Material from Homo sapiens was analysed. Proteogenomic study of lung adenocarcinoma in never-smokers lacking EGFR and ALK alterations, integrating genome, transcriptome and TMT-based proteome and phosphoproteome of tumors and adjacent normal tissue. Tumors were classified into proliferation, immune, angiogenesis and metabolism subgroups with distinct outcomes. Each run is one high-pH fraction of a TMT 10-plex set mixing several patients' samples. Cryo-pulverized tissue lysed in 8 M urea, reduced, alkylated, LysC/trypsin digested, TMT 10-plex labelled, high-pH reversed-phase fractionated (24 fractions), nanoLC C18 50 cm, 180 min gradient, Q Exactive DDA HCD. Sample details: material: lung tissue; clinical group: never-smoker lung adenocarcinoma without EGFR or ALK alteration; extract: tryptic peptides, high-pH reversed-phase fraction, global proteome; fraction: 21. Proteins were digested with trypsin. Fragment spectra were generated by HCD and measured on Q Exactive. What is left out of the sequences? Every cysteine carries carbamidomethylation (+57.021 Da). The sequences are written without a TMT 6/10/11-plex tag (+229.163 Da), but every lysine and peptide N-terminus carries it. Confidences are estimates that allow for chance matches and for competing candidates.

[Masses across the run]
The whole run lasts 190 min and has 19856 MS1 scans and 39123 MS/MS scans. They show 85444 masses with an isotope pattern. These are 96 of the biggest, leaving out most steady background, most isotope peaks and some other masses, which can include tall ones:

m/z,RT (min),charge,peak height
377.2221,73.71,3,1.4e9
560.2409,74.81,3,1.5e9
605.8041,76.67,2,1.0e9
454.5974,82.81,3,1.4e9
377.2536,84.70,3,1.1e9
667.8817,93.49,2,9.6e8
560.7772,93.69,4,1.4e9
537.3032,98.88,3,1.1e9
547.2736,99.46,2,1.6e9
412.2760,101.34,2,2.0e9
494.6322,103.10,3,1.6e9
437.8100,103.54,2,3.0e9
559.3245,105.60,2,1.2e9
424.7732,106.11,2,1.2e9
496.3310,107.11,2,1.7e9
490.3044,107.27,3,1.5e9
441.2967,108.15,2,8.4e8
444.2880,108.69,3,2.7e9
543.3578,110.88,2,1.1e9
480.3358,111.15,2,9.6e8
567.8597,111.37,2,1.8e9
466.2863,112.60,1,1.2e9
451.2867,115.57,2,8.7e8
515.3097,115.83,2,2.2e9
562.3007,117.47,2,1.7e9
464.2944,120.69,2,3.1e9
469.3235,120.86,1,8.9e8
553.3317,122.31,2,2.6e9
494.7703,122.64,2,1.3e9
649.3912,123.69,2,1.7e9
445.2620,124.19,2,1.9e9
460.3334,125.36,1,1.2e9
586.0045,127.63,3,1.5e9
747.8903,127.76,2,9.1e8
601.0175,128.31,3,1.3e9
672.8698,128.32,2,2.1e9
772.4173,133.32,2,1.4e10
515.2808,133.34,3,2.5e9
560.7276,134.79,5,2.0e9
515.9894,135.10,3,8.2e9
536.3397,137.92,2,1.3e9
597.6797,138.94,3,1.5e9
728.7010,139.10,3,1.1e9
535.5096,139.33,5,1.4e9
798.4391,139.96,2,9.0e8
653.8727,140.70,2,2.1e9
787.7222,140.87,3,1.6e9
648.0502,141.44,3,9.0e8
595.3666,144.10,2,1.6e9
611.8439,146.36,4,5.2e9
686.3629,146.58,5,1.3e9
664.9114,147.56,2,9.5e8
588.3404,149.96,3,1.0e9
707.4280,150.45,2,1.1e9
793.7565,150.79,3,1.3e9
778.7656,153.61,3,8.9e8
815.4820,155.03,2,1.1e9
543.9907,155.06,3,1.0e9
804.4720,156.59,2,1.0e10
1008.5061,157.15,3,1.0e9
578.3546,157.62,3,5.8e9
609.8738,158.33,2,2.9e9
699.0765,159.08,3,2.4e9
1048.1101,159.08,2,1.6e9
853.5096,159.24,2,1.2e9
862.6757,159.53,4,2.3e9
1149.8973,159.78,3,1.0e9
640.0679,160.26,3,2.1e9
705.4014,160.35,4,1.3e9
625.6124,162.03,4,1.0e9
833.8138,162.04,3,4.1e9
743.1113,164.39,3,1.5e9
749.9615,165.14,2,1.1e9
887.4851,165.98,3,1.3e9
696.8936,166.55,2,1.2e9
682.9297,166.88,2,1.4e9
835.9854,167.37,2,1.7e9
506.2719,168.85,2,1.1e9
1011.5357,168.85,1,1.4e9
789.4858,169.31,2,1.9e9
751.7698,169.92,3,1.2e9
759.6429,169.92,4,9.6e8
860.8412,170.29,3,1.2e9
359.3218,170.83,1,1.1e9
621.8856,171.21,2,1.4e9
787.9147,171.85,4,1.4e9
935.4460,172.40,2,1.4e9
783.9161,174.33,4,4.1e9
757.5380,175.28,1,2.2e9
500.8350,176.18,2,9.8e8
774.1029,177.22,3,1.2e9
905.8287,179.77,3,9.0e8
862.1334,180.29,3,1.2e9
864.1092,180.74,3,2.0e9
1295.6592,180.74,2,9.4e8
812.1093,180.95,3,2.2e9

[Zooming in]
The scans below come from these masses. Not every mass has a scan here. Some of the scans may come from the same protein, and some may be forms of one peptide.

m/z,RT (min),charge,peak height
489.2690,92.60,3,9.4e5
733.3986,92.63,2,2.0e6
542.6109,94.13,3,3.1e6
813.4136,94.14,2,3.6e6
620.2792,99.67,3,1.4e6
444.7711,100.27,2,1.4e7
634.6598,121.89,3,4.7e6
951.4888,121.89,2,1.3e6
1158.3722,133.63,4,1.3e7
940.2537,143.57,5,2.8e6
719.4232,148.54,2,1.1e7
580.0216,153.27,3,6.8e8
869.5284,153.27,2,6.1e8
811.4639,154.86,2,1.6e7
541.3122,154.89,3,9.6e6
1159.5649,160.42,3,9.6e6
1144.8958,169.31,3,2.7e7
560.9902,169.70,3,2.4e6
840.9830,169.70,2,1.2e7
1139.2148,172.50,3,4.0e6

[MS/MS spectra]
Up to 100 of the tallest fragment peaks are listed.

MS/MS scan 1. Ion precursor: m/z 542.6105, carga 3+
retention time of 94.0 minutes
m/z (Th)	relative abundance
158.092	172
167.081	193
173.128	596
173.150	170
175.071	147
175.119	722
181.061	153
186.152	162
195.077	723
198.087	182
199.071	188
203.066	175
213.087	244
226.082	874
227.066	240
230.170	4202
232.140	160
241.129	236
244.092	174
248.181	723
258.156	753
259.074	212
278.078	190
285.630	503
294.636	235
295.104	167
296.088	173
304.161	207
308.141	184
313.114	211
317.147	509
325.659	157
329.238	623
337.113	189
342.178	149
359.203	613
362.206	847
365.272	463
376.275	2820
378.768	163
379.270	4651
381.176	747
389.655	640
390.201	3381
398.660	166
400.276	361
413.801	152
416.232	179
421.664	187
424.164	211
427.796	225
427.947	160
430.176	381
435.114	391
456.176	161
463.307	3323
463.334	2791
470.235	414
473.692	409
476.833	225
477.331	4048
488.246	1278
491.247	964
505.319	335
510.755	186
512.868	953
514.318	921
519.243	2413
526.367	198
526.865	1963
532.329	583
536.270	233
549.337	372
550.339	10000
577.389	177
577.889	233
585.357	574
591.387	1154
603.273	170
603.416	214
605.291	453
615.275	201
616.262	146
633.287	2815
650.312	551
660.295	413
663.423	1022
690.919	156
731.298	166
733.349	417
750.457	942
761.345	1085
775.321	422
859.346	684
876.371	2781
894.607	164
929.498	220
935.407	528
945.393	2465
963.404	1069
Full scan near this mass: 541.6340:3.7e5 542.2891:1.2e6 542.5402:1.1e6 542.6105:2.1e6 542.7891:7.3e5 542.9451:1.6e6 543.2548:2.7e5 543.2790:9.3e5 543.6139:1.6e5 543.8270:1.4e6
Peptide candidates: {"CENQDSISSK": "99%"}
Protein: Albumin (ALB, P02768)
What each peak is: 175.07 (int SS), 203.07 (int DS), 226.08 (int EN-H2O), 230.17 (tag ion), 244.09 (int EN), 362.21 (a1), 376.28 (y1), 390.20 (b1), 463.31 (y2), 491.25 (a2), 519.24 (b2), 532.33 (y3-H2O), 550.34 (y3), 605.29 (a3), 615.28 (b3-H2O), 616.26 (b3-NH3), 633.29 (b3), 663.42 (y4), 733.35 (a4), 750.46 (y5), 761.35 (b4), 859.35 (b5-NH3), 876.37 (b5), 935.41 (a6), 945.39 (b6-H2O), 963.40 (b6)

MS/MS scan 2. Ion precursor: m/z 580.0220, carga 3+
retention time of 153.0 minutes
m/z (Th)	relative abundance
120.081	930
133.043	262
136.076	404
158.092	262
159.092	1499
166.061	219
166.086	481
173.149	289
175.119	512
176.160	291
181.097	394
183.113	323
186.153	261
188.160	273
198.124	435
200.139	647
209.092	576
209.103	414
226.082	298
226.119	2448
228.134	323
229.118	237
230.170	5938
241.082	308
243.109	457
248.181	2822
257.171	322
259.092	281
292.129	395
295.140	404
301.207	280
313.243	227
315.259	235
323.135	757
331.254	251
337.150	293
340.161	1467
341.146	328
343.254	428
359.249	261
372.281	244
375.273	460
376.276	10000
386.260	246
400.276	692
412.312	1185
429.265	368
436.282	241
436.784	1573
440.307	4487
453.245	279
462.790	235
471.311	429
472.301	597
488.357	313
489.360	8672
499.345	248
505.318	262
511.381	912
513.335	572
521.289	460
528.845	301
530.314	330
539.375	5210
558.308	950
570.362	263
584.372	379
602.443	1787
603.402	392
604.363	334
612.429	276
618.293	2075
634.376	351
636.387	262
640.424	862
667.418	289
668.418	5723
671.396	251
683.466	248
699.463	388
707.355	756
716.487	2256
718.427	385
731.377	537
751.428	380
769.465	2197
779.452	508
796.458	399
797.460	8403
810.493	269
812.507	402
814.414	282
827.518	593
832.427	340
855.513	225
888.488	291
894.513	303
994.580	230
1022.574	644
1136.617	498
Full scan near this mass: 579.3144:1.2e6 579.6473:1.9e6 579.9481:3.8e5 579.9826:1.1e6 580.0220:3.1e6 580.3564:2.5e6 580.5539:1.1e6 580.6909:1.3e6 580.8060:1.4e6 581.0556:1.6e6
Peptide candidates: {"PLVEEPQNLIK": "99%"}
Protein: Albumin (ALB, P02768)
What each peak is: 198.12 (int PQ-CO), 200.14 (int NL-CO), 226.12 (int PQ), 228.13 (int NL), 229.12 (int VE), 230.17 (tag ion), 241.08 (int EE-H2O), 243.11 (int QN), 259.09 (int EE), 340.16 (int PQN), 359.25 (y1-NH3), 376.28 (y1), 412.31 (a2), 440.31 (b2), 453.25 (int PQNL), 462.79 (y6-NH3²⁺), 489.36 (y2), 511.38 (a3), 539.38 (b3), 602.44 (y3), 640.42 (a4), 668.42 (b4), 699.46 (y4-NH3), 716.49 (y4), 769.47 (a5), 779.45 (b5-H2O), 797.46 (b5), 827.52 (y5-NH3), 894.51 (b6), 994.58 (a7), 1022.57 (b7), 1136.62 (b8)

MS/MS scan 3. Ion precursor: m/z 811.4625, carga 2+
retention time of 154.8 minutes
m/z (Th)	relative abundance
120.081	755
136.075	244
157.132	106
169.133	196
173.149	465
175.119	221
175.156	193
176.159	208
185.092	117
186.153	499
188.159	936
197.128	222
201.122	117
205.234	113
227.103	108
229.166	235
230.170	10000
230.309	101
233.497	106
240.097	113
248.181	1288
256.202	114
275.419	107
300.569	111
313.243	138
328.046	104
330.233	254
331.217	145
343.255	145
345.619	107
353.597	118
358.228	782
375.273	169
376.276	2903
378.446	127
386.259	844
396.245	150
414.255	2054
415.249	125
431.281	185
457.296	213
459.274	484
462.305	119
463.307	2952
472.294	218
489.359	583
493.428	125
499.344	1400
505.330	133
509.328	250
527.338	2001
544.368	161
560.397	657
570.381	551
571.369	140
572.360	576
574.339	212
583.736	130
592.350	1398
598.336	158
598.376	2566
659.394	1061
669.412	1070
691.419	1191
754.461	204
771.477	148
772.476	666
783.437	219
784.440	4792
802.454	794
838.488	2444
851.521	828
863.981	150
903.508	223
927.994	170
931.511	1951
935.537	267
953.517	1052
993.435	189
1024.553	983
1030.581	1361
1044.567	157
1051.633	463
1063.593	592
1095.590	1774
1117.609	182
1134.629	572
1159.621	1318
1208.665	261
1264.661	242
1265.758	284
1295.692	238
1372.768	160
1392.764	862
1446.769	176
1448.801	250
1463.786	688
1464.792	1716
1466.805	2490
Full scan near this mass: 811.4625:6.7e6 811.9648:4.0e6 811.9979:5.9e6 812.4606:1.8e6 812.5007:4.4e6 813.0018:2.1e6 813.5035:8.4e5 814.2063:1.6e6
Peptide candidates: {"PSLAADFVESK": "99%"}
Protein: Albumin (ALB, P02768)
What each peak is: 120.08 (imm. F), 201.12 (int SL), 230.17 (tag ion), 376.28 (y1), 386.26 (a2), 396.25 (b2-H2O), 414.26 (b2), 463.31 (y2), 499.34 (a3), 509.33 (b3-H2O), 527.34 (b3), 570.38 (a4), 574.34 (y3-H2O), 592.35 (y3), 598.38 (b4), 669.41 (b5), 691.42 (y4), 784.44 (b6), 802.45 (prec-H2O²⁺), 838.49 (y5), 903.51 (a7), 931.51 (b7), 953.52 (y6), 1024.55 (y7), 1030.58 (b8), 1095.59 (y8), 1159.62 (b9), 1208.67 (y9)

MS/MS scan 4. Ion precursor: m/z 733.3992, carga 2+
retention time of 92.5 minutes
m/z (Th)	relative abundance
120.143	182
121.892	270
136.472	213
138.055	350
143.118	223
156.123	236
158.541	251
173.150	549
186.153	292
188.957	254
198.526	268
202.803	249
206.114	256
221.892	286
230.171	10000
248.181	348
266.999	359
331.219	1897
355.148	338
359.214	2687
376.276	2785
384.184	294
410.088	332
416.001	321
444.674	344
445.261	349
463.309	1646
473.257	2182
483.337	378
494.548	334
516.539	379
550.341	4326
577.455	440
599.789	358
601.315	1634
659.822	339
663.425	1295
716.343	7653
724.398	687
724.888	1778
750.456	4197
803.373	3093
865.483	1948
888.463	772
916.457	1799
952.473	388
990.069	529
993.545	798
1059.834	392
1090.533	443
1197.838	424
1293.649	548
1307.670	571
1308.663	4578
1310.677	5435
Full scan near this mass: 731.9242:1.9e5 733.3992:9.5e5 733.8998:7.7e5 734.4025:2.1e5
Against scan 1, the neutral mass is about 160.03 Da lighter. Recurring here: that scan's y1, y2, y3, y4 and y5. Shifted by that mass: scan 1's b2 to 359.21 (b1 here), b3 to 473.26 (b2 here), b4 to 601.32 (b3 here), b5 to 716.34 (b4 here), b6 to 803.37 (b5 here).
Peptide candidates: {"ENQDSISSK": "99%"}
Protein: Albumin (ALB, P02768)
What each peak is: 230.17 (tag ion), 331.22 (a1), 359.21 (b1), 376.28 (y1), 445.26 (a2), 463.31 (y2), 473.26 (b2), 550.34 (y3), 601.32 (b3), 663.43 (y4), 716.34 (b4), 724.40 (prec-H2O²⁺), 724.89 (prec-NH3²⁺), 750.46 (y5), 803.37 (b5), 865.48 (y6), 888.46 (a6), 916.46 (b6), 993.55 (y7), 1090.53 (b8)

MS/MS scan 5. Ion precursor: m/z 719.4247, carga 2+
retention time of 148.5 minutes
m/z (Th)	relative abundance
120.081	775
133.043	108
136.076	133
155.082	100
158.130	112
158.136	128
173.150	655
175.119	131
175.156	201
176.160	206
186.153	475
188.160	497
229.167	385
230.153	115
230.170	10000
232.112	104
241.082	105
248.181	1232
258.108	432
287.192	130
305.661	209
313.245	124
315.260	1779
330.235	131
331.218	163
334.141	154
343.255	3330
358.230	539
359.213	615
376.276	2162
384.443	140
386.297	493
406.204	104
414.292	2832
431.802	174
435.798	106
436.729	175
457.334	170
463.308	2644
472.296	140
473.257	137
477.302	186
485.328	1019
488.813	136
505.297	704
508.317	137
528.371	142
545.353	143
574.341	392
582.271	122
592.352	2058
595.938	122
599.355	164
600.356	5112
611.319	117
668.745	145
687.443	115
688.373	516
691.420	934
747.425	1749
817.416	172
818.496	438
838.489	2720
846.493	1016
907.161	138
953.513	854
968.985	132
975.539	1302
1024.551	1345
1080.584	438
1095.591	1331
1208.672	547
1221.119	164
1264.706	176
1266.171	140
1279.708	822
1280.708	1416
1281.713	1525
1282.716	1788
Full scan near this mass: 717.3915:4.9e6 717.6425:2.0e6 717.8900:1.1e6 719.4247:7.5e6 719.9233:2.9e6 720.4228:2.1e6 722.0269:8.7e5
Against scan 3, the neutral mass is about 184.08 Da lighter. The peaks in common include scan 3's y1, y2, y3, y4, y5, y6, y7 and y8. Shifted by that mass: that scan's b3 to 343.26 (b1 here), b4 to 414.29 (b2 here), b5 to 485.33 (b3 here), b6 to 600.36 (b4 here), b7 to 747.43 (b5 here).
Peptide candidates: {"LAADFVESK": "99%"}
Protein: Albumin (ALB, P02768)
What each peak is: 120.08 (imm. F), 230.17 (tag ion), 258.11 (int AAD), 315.26 (a1), 334.14 (int ADF), 343.26 (b1), 376.28 (y1), 386.30 (a2), 414.29 (b2), 457.33 (a3), 463.31 (y2), 485.33 (b3), 574.34 (y3-H2O), 592.35 (y3), 600.36 (b4), 691.42 (y4), 747.43 (b5), 818.50 (a6), 838.49 (y5), 846.49 (b6), 953.51 (y6), 975.54 (b7), 1024.55 (y7), 1095.59 (y8)

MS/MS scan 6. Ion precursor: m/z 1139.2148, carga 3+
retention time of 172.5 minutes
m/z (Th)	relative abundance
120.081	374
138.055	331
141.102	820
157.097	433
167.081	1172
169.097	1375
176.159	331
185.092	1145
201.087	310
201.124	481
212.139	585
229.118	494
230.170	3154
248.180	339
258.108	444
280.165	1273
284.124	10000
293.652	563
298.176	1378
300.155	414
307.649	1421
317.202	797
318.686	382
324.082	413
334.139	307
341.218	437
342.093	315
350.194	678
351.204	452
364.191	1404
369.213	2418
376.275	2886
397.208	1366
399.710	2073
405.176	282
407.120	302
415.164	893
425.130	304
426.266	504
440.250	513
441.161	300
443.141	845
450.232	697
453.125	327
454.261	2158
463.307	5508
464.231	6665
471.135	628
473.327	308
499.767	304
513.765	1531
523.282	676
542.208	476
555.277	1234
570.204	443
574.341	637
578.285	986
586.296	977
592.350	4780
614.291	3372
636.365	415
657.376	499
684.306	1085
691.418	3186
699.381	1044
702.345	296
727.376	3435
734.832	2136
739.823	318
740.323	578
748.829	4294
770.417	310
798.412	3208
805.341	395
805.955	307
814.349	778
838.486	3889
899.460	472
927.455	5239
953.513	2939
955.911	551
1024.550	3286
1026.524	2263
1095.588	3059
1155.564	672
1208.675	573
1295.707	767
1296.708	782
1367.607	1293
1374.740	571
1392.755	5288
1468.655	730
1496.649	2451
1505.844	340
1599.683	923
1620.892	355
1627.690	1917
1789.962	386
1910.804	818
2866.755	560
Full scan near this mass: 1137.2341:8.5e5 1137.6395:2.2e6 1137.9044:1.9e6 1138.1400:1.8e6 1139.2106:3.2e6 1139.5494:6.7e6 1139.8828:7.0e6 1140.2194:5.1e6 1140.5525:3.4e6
Compared with scan 3, this peptide measures about 1793.71 Da heavier. Shared peaks include scan 3's y2, y3, y4, y5, y6, y7, y8 and y9.
Peptide candidates: {"SHCIAEVEN(-nh3)DEMPADLPSLAADFVESK": "75%", "other": "25%"}
Protein: Albumin (ALB, P02768), if the peptide is right
What each peak is: 120.08 (imm. F), 141.10 (int PA-CO), 157.10 (int PS-CO), 167.08 (int PS-H2O), 169.10 (int PA), 185.09 (int PS), 201.09 (int AE), 201.12 (int SL), 229.12 (int EV), 230.17 (tag ion), 258.11 (int AAD), 280.17 (int LPS-H2O), 284.12 (int PAD), 298.18 (int LPS), 300.16 (int AEV), 307.65 (b3²⁺), 317.20 (b1), 324.08 (int EN(-nh3)D-H2O), 334.14 (int ADF), 342.09 (int EN(-nh3)D), 364.19 (b4²⁺), 369.21 (int PSLA), 376.28 (y1), 397.21 (int PADL), 399.71 (b5²⁺), 405.18 (int AADF), 415.16 (int MPAD), 426.27 (a2), 440.25 (int PSLAA), 441.16 (int VEN(-nh3)D), 454.26 (b2), 463.31 (y2), 464.23 (b6²⁺), 471.14 (int EN(-nh3)DE), 513.77 (b7²⁺), 555.28 (int PSLAAD), 574.34 (y3-H2O), 578.29 (b8²⁺), 586.30 (a3), 592.35 (y3), 614.29 (b3), 684.31 (b10²⁺), 691.42 (y4), 699.38 (a4), 727.38 (b4), 739.82 (b11-H2O²⁺), 740.32 (b11-NH3²⁺), 748.83 (b11²⁺), 770.42 (a5), 798.41 (b5), 805.34 (b12-H2O²⁺), 814.35 (b12²⁺), 838.49 (y5), 899.46 (a6), 927.46 (b6), 953.51 (y6), 955.91 (b15²⁺), 1024.55 (y7), 1026.52 (b7), 1095.59 (y8), 1155.56 (b8), 1208.68 (y9), 1295.71 (y10), 1296.71 (y10 13C), 1367.61 (b10), 1374.74 (y11-H2O), 1392.76 (y11), 1468.66 (b25-NH3²⁺), 1496.65 (b11), 1505.84 (y12), 1627.69 (b12), 1910.80 (b15)

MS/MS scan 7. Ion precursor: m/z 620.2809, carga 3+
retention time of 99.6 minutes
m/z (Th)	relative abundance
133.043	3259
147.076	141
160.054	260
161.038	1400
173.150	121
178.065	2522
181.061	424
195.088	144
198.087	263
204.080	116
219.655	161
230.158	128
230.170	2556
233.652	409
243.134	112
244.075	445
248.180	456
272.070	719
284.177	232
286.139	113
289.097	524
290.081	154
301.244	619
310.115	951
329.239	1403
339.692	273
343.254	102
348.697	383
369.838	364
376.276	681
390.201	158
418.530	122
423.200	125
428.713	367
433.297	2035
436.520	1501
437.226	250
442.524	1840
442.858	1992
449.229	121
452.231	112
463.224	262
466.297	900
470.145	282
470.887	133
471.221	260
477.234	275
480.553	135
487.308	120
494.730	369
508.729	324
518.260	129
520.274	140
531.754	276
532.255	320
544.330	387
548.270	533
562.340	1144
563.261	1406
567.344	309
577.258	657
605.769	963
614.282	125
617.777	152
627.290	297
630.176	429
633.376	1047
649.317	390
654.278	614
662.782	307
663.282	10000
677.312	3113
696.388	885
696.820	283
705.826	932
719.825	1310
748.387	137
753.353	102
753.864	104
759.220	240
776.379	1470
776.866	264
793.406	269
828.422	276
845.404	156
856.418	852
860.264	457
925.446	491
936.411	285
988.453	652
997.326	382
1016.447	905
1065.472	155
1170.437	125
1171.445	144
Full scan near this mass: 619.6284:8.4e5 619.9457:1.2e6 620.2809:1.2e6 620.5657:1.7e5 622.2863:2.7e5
Peptide candidates: {"VHTECCHGDLLEC": "90%"}
Protein: Albumin (ALB, P02768)
What each peak is: 133.04 (imm. C(cam)), 161.04 (y1-H2O), 230.17 (tag ion), 233.65 (b2²⁺), 284.18 (b3²⁺), 286.14 (int GDL), 290.08 (y2-H2O), 301.24 (a1), 310.12 (int HGD), 329.24 (b1), 339.69 (b4-H2O²⁺), 348.70 (b4²⁺), 423.20 (int HGDL), 428.71 (b5²⁺), 466.30 (b2), 470.15 (int CHGD), 508.73 (b6²⁺), 567.34 (b3), 577.26 (b7²⁺), 605.77 (b8²⁺), 654.28 (b9-H2O²⁺), 663.28 (b9²⁺), 696.39 (b4), 719.83 (b10²⁺), 828.42 (a5), 856.42 (b5), 988.45 (a6), 1016.45 (b6)

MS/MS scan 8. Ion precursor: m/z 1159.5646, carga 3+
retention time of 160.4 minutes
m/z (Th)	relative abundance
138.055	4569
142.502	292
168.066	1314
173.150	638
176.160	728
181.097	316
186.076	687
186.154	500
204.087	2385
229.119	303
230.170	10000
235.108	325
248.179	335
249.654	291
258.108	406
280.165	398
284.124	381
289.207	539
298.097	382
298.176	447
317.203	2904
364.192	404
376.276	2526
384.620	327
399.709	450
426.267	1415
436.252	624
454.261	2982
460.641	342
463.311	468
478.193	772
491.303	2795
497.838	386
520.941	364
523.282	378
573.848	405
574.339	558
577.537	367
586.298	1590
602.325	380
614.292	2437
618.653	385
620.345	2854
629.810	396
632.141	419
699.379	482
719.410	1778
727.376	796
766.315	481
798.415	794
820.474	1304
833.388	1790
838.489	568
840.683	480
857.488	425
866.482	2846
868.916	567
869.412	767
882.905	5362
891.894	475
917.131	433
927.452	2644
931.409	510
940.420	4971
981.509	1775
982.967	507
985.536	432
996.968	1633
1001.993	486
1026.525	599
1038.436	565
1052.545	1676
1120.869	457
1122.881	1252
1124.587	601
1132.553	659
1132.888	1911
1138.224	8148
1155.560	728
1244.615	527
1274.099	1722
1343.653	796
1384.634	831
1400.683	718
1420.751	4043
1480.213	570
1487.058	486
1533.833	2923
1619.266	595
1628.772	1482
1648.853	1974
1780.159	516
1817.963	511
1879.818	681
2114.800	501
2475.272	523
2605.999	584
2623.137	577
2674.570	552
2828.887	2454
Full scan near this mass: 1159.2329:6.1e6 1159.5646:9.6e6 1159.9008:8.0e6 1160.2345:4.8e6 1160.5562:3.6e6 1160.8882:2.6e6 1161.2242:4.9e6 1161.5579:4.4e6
Peptide candidates: {"SHCIAEVENDEM(ox)PADLPSLAADFVES(fo)K": "85%", "SHCIAEVENDEMP(ox)ADLPSLAADFVES(fo)K": "5%"}
The peaks do not settle the modification site.
Protein: Albumin (ALB, P02768)
What each peak is (first sequence): 230.17 (tag ion), 258.11 (int AAD), 280.17 (int LPS-H2O), 284.12 (int PAD), 289.21 (a1), 298.18 (int LPS), 317.20 (b1), 364.19 (b4²⁺), 376.28 (y1), 399.71 (b5²⁺), 426.27 (a2), 436.25 (b2-H2O), 454.26 (b2), 491.30 (y2), 586.30 (a3), 614.29 (b3), 620.35 (y3), 699.38 (a4), 719.41 (y4), 727.38 (b4), 798.42 (b5), 866.48 (y5), 927.45 (b6), 981.51 (y6), 1026.53 (b7), 1052.55 (y7), 1138.22 (prec-CH4SO³⁺), 1155.56 (b8), 1384.63 (b10), 1420.75 (y11), 1533.83 (y12), 1648.85 (y13)

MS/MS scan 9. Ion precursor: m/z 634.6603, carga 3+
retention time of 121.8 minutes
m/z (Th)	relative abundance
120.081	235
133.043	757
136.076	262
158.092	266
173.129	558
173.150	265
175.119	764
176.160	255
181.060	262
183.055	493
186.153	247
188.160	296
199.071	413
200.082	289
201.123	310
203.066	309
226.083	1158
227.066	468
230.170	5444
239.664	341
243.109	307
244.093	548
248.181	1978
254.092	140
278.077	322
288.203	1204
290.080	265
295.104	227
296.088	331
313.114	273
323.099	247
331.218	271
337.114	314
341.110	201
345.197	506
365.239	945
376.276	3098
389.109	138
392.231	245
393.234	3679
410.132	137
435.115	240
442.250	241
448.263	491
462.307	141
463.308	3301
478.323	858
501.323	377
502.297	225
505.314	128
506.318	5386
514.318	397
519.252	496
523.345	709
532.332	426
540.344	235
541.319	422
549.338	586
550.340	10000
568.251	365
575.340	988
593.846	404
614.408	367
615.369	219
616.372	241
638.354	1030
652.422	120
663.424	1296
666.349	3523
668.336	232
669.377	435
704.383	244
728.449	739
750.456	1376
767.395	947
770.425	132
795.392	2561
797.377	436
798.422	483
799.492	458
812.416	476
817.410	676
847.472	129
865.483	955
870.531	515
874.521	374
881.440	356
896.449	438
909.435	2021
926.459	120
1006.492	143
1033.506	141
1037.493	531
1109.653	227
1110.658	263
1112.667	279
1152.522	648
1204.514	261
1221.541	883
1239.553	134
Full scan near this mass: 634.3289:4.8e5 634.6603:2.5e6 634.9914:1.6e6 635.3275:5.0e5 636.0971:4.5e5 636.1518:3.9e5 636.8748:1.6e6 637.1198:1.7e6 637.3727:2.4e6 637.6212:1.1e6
Compared with scan 1, the neutral mass is about 276.15 Da heavier. Shared peaks include that scan's y1, y2, y3, y4 and y5. Shifted by that mass: scan 1's b1 to 666.35 (b3 here), b2 to 795.39 (b4 here), b3 to 909.44 (b5 here), b4 to 1037.49 (b6 here), b5 to 1152.52 (b7 here).
Peptide candidates: {"YICENQDSISSK": "99%"}
Protein: Albumin (ALB, P02768)
What each peak is: 133.04 (imm. C(cam)), 136.08 (imm. Y), 173.13 (int SI-CO), 201.12 (int SI), 203.07 (int DS), 226.08 (int EN-H2O), 230.17 (tag ion), 243.11 (int NQ), 244.09 (int EN), 290.08 (int CE), 365.24 (a1), 376.28 (y1), 393.23 (b1), 463.31 (y2), 478.32 (a2), 506.32 (b2), 532.33 (y3-H2O), 550.34 (y3), 638.35 (a3), 663.42 (y4), 666.35 (b3), 750.46 (y5), 767.40 (a4), 795.39 (b4), 847.47 (y6-H2O), 865.48 (y6), 881.44 (a5), 909.44 (b5), 1037.49 (b6), 1152.52 (b7), 1221.54 (b8-H2O), 1239.55 (b8)

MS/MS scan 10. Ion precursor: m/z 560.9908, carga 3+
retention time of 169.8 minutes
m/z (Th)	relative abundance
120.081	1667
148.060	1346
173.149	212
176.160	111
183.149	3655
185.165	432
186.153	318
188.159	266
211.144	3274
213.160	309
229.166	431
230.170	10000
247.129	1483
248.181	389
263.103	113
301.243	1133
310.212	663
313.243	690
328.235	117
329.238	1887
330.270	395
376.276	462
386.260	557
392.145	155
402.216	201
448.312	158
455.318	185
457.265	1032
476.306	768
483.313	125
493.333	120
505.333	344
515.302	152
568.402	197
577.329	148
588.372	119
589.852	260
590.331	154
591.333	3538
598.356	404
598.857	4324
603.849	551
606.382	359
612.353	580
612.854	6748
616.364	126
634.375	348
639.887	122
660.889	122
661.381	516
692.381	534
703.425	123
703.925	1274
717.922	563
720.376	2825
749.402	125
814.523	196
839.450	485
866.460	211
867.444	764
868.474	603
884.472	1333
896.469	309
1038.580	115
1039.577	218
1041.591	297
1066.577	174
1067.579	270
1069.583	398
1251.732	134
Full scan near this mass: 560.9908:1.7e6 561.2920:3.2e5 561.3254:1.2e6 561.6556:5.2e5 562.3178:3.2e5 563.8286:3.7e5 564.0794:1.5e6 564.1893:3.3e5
Peptide candidates: {"VFDEFKPLVE": "99%"}
Protein: Albumin (ALB, P02768)
What each peak is: 120.08 (imm. F), 148.06 (y1), 183.15 (int PL-CO), 185.17 (int LV-CO), 211.14 (int PL), 213.16 (int LV), 230.17 (tag ion), 247.13 (y2), 263.10 (int FD), 301.24 (a1), 310.21 (int PLV), 329.24 (b1), 392.15 (int FDE), 448.31 (a2), 455.32 (int KP), 457.27 (y4), 476.31 (b2), 505.33 (int FK), 568.40 (int KPL), 591.33 (b3), 603.85 (b6-H2O²⁺), 612.85 (b6²⁺), 616.36 (int EFK-H2O), 634.38 (int EFK), 661.38 (b7²⁺), 692.38 (a4), 717.92 (b8²⁺), 720.38 (b4), 749.40 (int DEFK), 814.52 (y5), 839.45 (a5), 867.44 (b5)

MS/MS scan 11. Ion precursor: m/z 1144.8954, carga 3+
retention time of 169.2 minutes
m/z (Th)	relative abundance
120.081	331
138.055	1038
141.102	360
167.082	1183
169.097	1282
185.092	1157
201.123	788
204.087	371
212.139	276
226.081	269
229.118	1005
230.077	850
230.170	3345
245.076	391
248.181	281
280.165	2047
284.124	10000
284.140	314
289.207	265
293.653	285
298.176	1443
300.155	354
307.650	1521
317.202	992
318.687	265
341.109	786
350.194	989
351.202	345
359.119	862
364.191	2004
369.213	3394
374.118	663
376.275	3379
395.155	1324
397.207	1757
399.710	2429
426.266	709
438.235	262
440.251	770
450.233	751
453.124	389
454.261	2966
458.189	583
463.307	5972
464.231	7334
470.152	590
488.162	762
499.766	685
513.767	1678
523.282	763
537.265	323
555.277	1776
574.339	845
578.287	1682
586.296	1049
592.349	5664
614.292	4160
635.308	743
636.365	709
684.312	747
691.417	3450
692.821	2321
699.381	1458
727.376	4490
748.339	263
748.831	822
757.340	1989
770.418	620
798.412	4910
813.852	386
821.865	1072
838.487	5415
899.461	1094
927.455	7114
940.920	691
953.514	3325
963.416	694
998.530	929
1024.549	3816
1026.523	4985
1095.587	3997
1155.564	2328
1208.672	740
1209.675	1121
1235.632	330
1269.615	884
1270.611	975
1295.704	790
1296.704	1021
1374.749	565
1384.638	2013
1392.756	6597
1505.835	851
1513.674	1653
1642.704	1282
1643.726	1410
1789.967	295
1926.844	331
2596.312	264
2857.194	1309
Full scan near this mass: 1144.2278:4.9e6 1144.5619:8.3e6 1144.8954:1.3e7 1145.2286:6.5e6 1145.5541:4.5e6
Relative to scan 3, the neutral mass is about 1810.75 Da heavier. Shared peaks include scan 3's y2, y3, y4, y5, y6, y7, y8 and y9.
Peptide candidates: {"SHCIAEVENDEMPADLPSLAADFVESK": "99%"}
Protein: Albumin (ALB, P02768)
What each peak is: 120.08 (imm. F), 141.10 (int PA-CO), 167.08 (int PS-H2O), 169.10 (int PA), 185.09 (int PS), 201.12 (int SL), 229.12 (int EV), 230.08 (int ND), 230.17 (tag ion), 245.08 (int DE), 280.17 (int LPS-H2O), 284.12 (int PAD), 289.21 (a1), 298.18 (int LPS), 300.16 (int AEV), 307.65 (b3²⁺), 317.20 (b1), 341.11 (int END-H2O), 359.12 (int END), 364.19 (b4²⁺), 369.21 (int PSLA), 376.28 (y1), 397.21 (int PADL), 399.71 (b5²⁺), 426.27 (a2), 440.25 (int PSLAA), 454.26 (b2), 458.19 (int VEND), 463.31 (y2), 464.23 (b6²⁺), 488.16 (int ENDE), 513.77 (b7²⁺), 555.28 (int PSLAAD), 574.34 (y3-H2O), 578.29 (b8²⁺), 586.30 (a3), 592.35 (y3), 614.29 (b3), 635.31 (b9²⁺), 684.31 (b10-NH3²⁺), 691.42 (y4), 692.82 (b10²⁺), 699.38 (a4), 727.38 (b4), 748.34 (b11-H2O²⁺), 748.83 (b11-NH3²⁺), 757.34 (b11²⁺), 770.42 (a5), 798.41 (b5), 813.85 (b12-H2O²⁺), 838.49 (y5), 899.46 (a6), 927.46 (b6), 953.51 (y6), 998.53 (a7), 1024.55 (y7), 1026.52 (b7), 1095.59 (y8), 1155.56 (b8), 1208.67 (y9), 1269.62 (b9), 1270.61 (b9 13C), 1295.70 (y10), 1296.70 (y10 13C), 1374.75 (y11-H2O), 1384.64 (b10), 1392.76 (y11), 1505.84 (y12), 1513.67 (b11)

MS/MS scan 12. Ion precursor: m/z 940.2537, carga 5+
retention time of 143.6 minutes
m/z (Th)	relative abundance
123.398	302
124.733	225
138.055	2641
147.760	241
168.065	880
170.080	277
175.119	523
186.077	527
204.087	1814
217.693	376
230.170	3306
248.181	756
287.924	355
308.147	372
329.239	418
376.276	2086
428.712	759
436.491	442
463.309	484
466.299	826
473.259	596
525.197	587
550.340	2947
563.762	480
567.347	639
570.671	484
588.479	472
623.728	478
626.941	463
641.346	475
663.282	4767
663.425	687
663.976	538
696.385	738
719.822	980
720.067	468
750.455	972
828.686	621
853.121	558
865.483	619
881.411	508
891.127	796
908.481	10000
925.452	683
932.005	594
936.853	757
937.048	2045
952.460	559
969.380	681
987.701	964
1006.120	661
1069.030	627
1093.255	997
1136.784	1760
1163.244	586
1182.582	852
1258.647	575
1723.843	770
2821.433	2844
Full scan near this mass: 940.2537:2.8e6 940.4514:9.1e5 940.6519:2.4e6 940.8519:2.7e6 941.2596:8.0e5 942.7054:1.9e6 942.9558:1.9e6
Compared with scan 9, the neutral mass is about 2795.27 Da heavier. Shared peaks include that scan's y1, y2, y3, y4, y5 and y6.
Peptide candidates: {"VHTECCHGDLLECADDRADLAKYICENQDSISSK": "90%"}
Protein: Albumin (ALB, P02768)
What each peak is: 230.17 (tag ion), 329.24 (b1), 376.28 (y1), 428.71 (b5²⁺), 463.31 (y2), 466.30 (b2), 550.34 (y3), 567.35 (b3), 663.28 (b9²⁺), 663.43 (y4), 696.39 (b4), 719.82 (b10²⁺), 750.46 (y5), 828.69 (b19³⁺), 865.48 (y6), 891.13 (y19³⁺), 936.85 (prec-NH3⁵⁺), 937.05 (prec-NH3⁵⁺ 13C), 1163.24 (y26³⁺)

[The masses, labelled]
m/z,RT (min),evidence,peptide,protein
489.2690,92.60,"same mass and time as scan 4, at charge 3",ENQDSISSK,ALB
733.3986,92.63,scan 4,ENQDSISSK,ALB
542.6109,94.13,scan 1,CENQDSISSK,ALB
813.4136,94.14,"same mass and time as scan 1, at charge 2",CENQDSISSK,ALB
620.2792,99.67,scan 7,VHTECCHGDLLEC,ALB
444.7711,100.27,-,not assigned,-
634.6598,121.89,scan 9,YICENQDSISSK,ALB
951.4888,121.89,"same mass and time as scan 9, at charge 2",YICENQDSISSK,ALB
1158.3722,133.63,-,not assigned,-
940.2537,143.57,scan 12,VHTECCHGDLLECADDRADLAKYICENQDSISSK,ALB
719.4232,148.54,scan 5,LAADFVESK,ALB
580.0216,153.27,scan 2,PLVEEPQNLIK,ALB
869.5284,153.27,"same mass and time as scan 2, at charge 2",PLVEEPQNLIK,ALB
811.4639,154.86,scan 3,PSLAADFVESK,ALB
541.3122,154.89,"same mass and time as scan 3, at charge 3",PSLAADFVESK,ALB
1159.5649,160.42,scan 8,SHCIAEVENDEM(ox)PADLPSLAADFVES(fo)K (site uncertain),ALB
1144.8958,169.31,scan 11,SHCIAEVENDEMPADLPSLAADFVESK,ALB
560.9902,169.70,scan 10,VFDEFKPLVE,ALB
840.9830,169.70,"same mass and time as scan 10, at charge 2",VFDEFKPLVE,ALB
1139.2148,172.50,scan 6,SHCIAEVEN(-nh3)DEMPADLPSLAADFVESK (uncertain),"ALB, if the peptide is right"

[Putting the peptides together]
- Scans 1, 2, 3, 4, 5, 7, 8, 9, 10, 11 and 12: 10 peptides of Albumin (ALB, P02768). These scans cover residues 265-298, 311-337 and 397-413 of its 609 residues. Scan 6 may belong here too.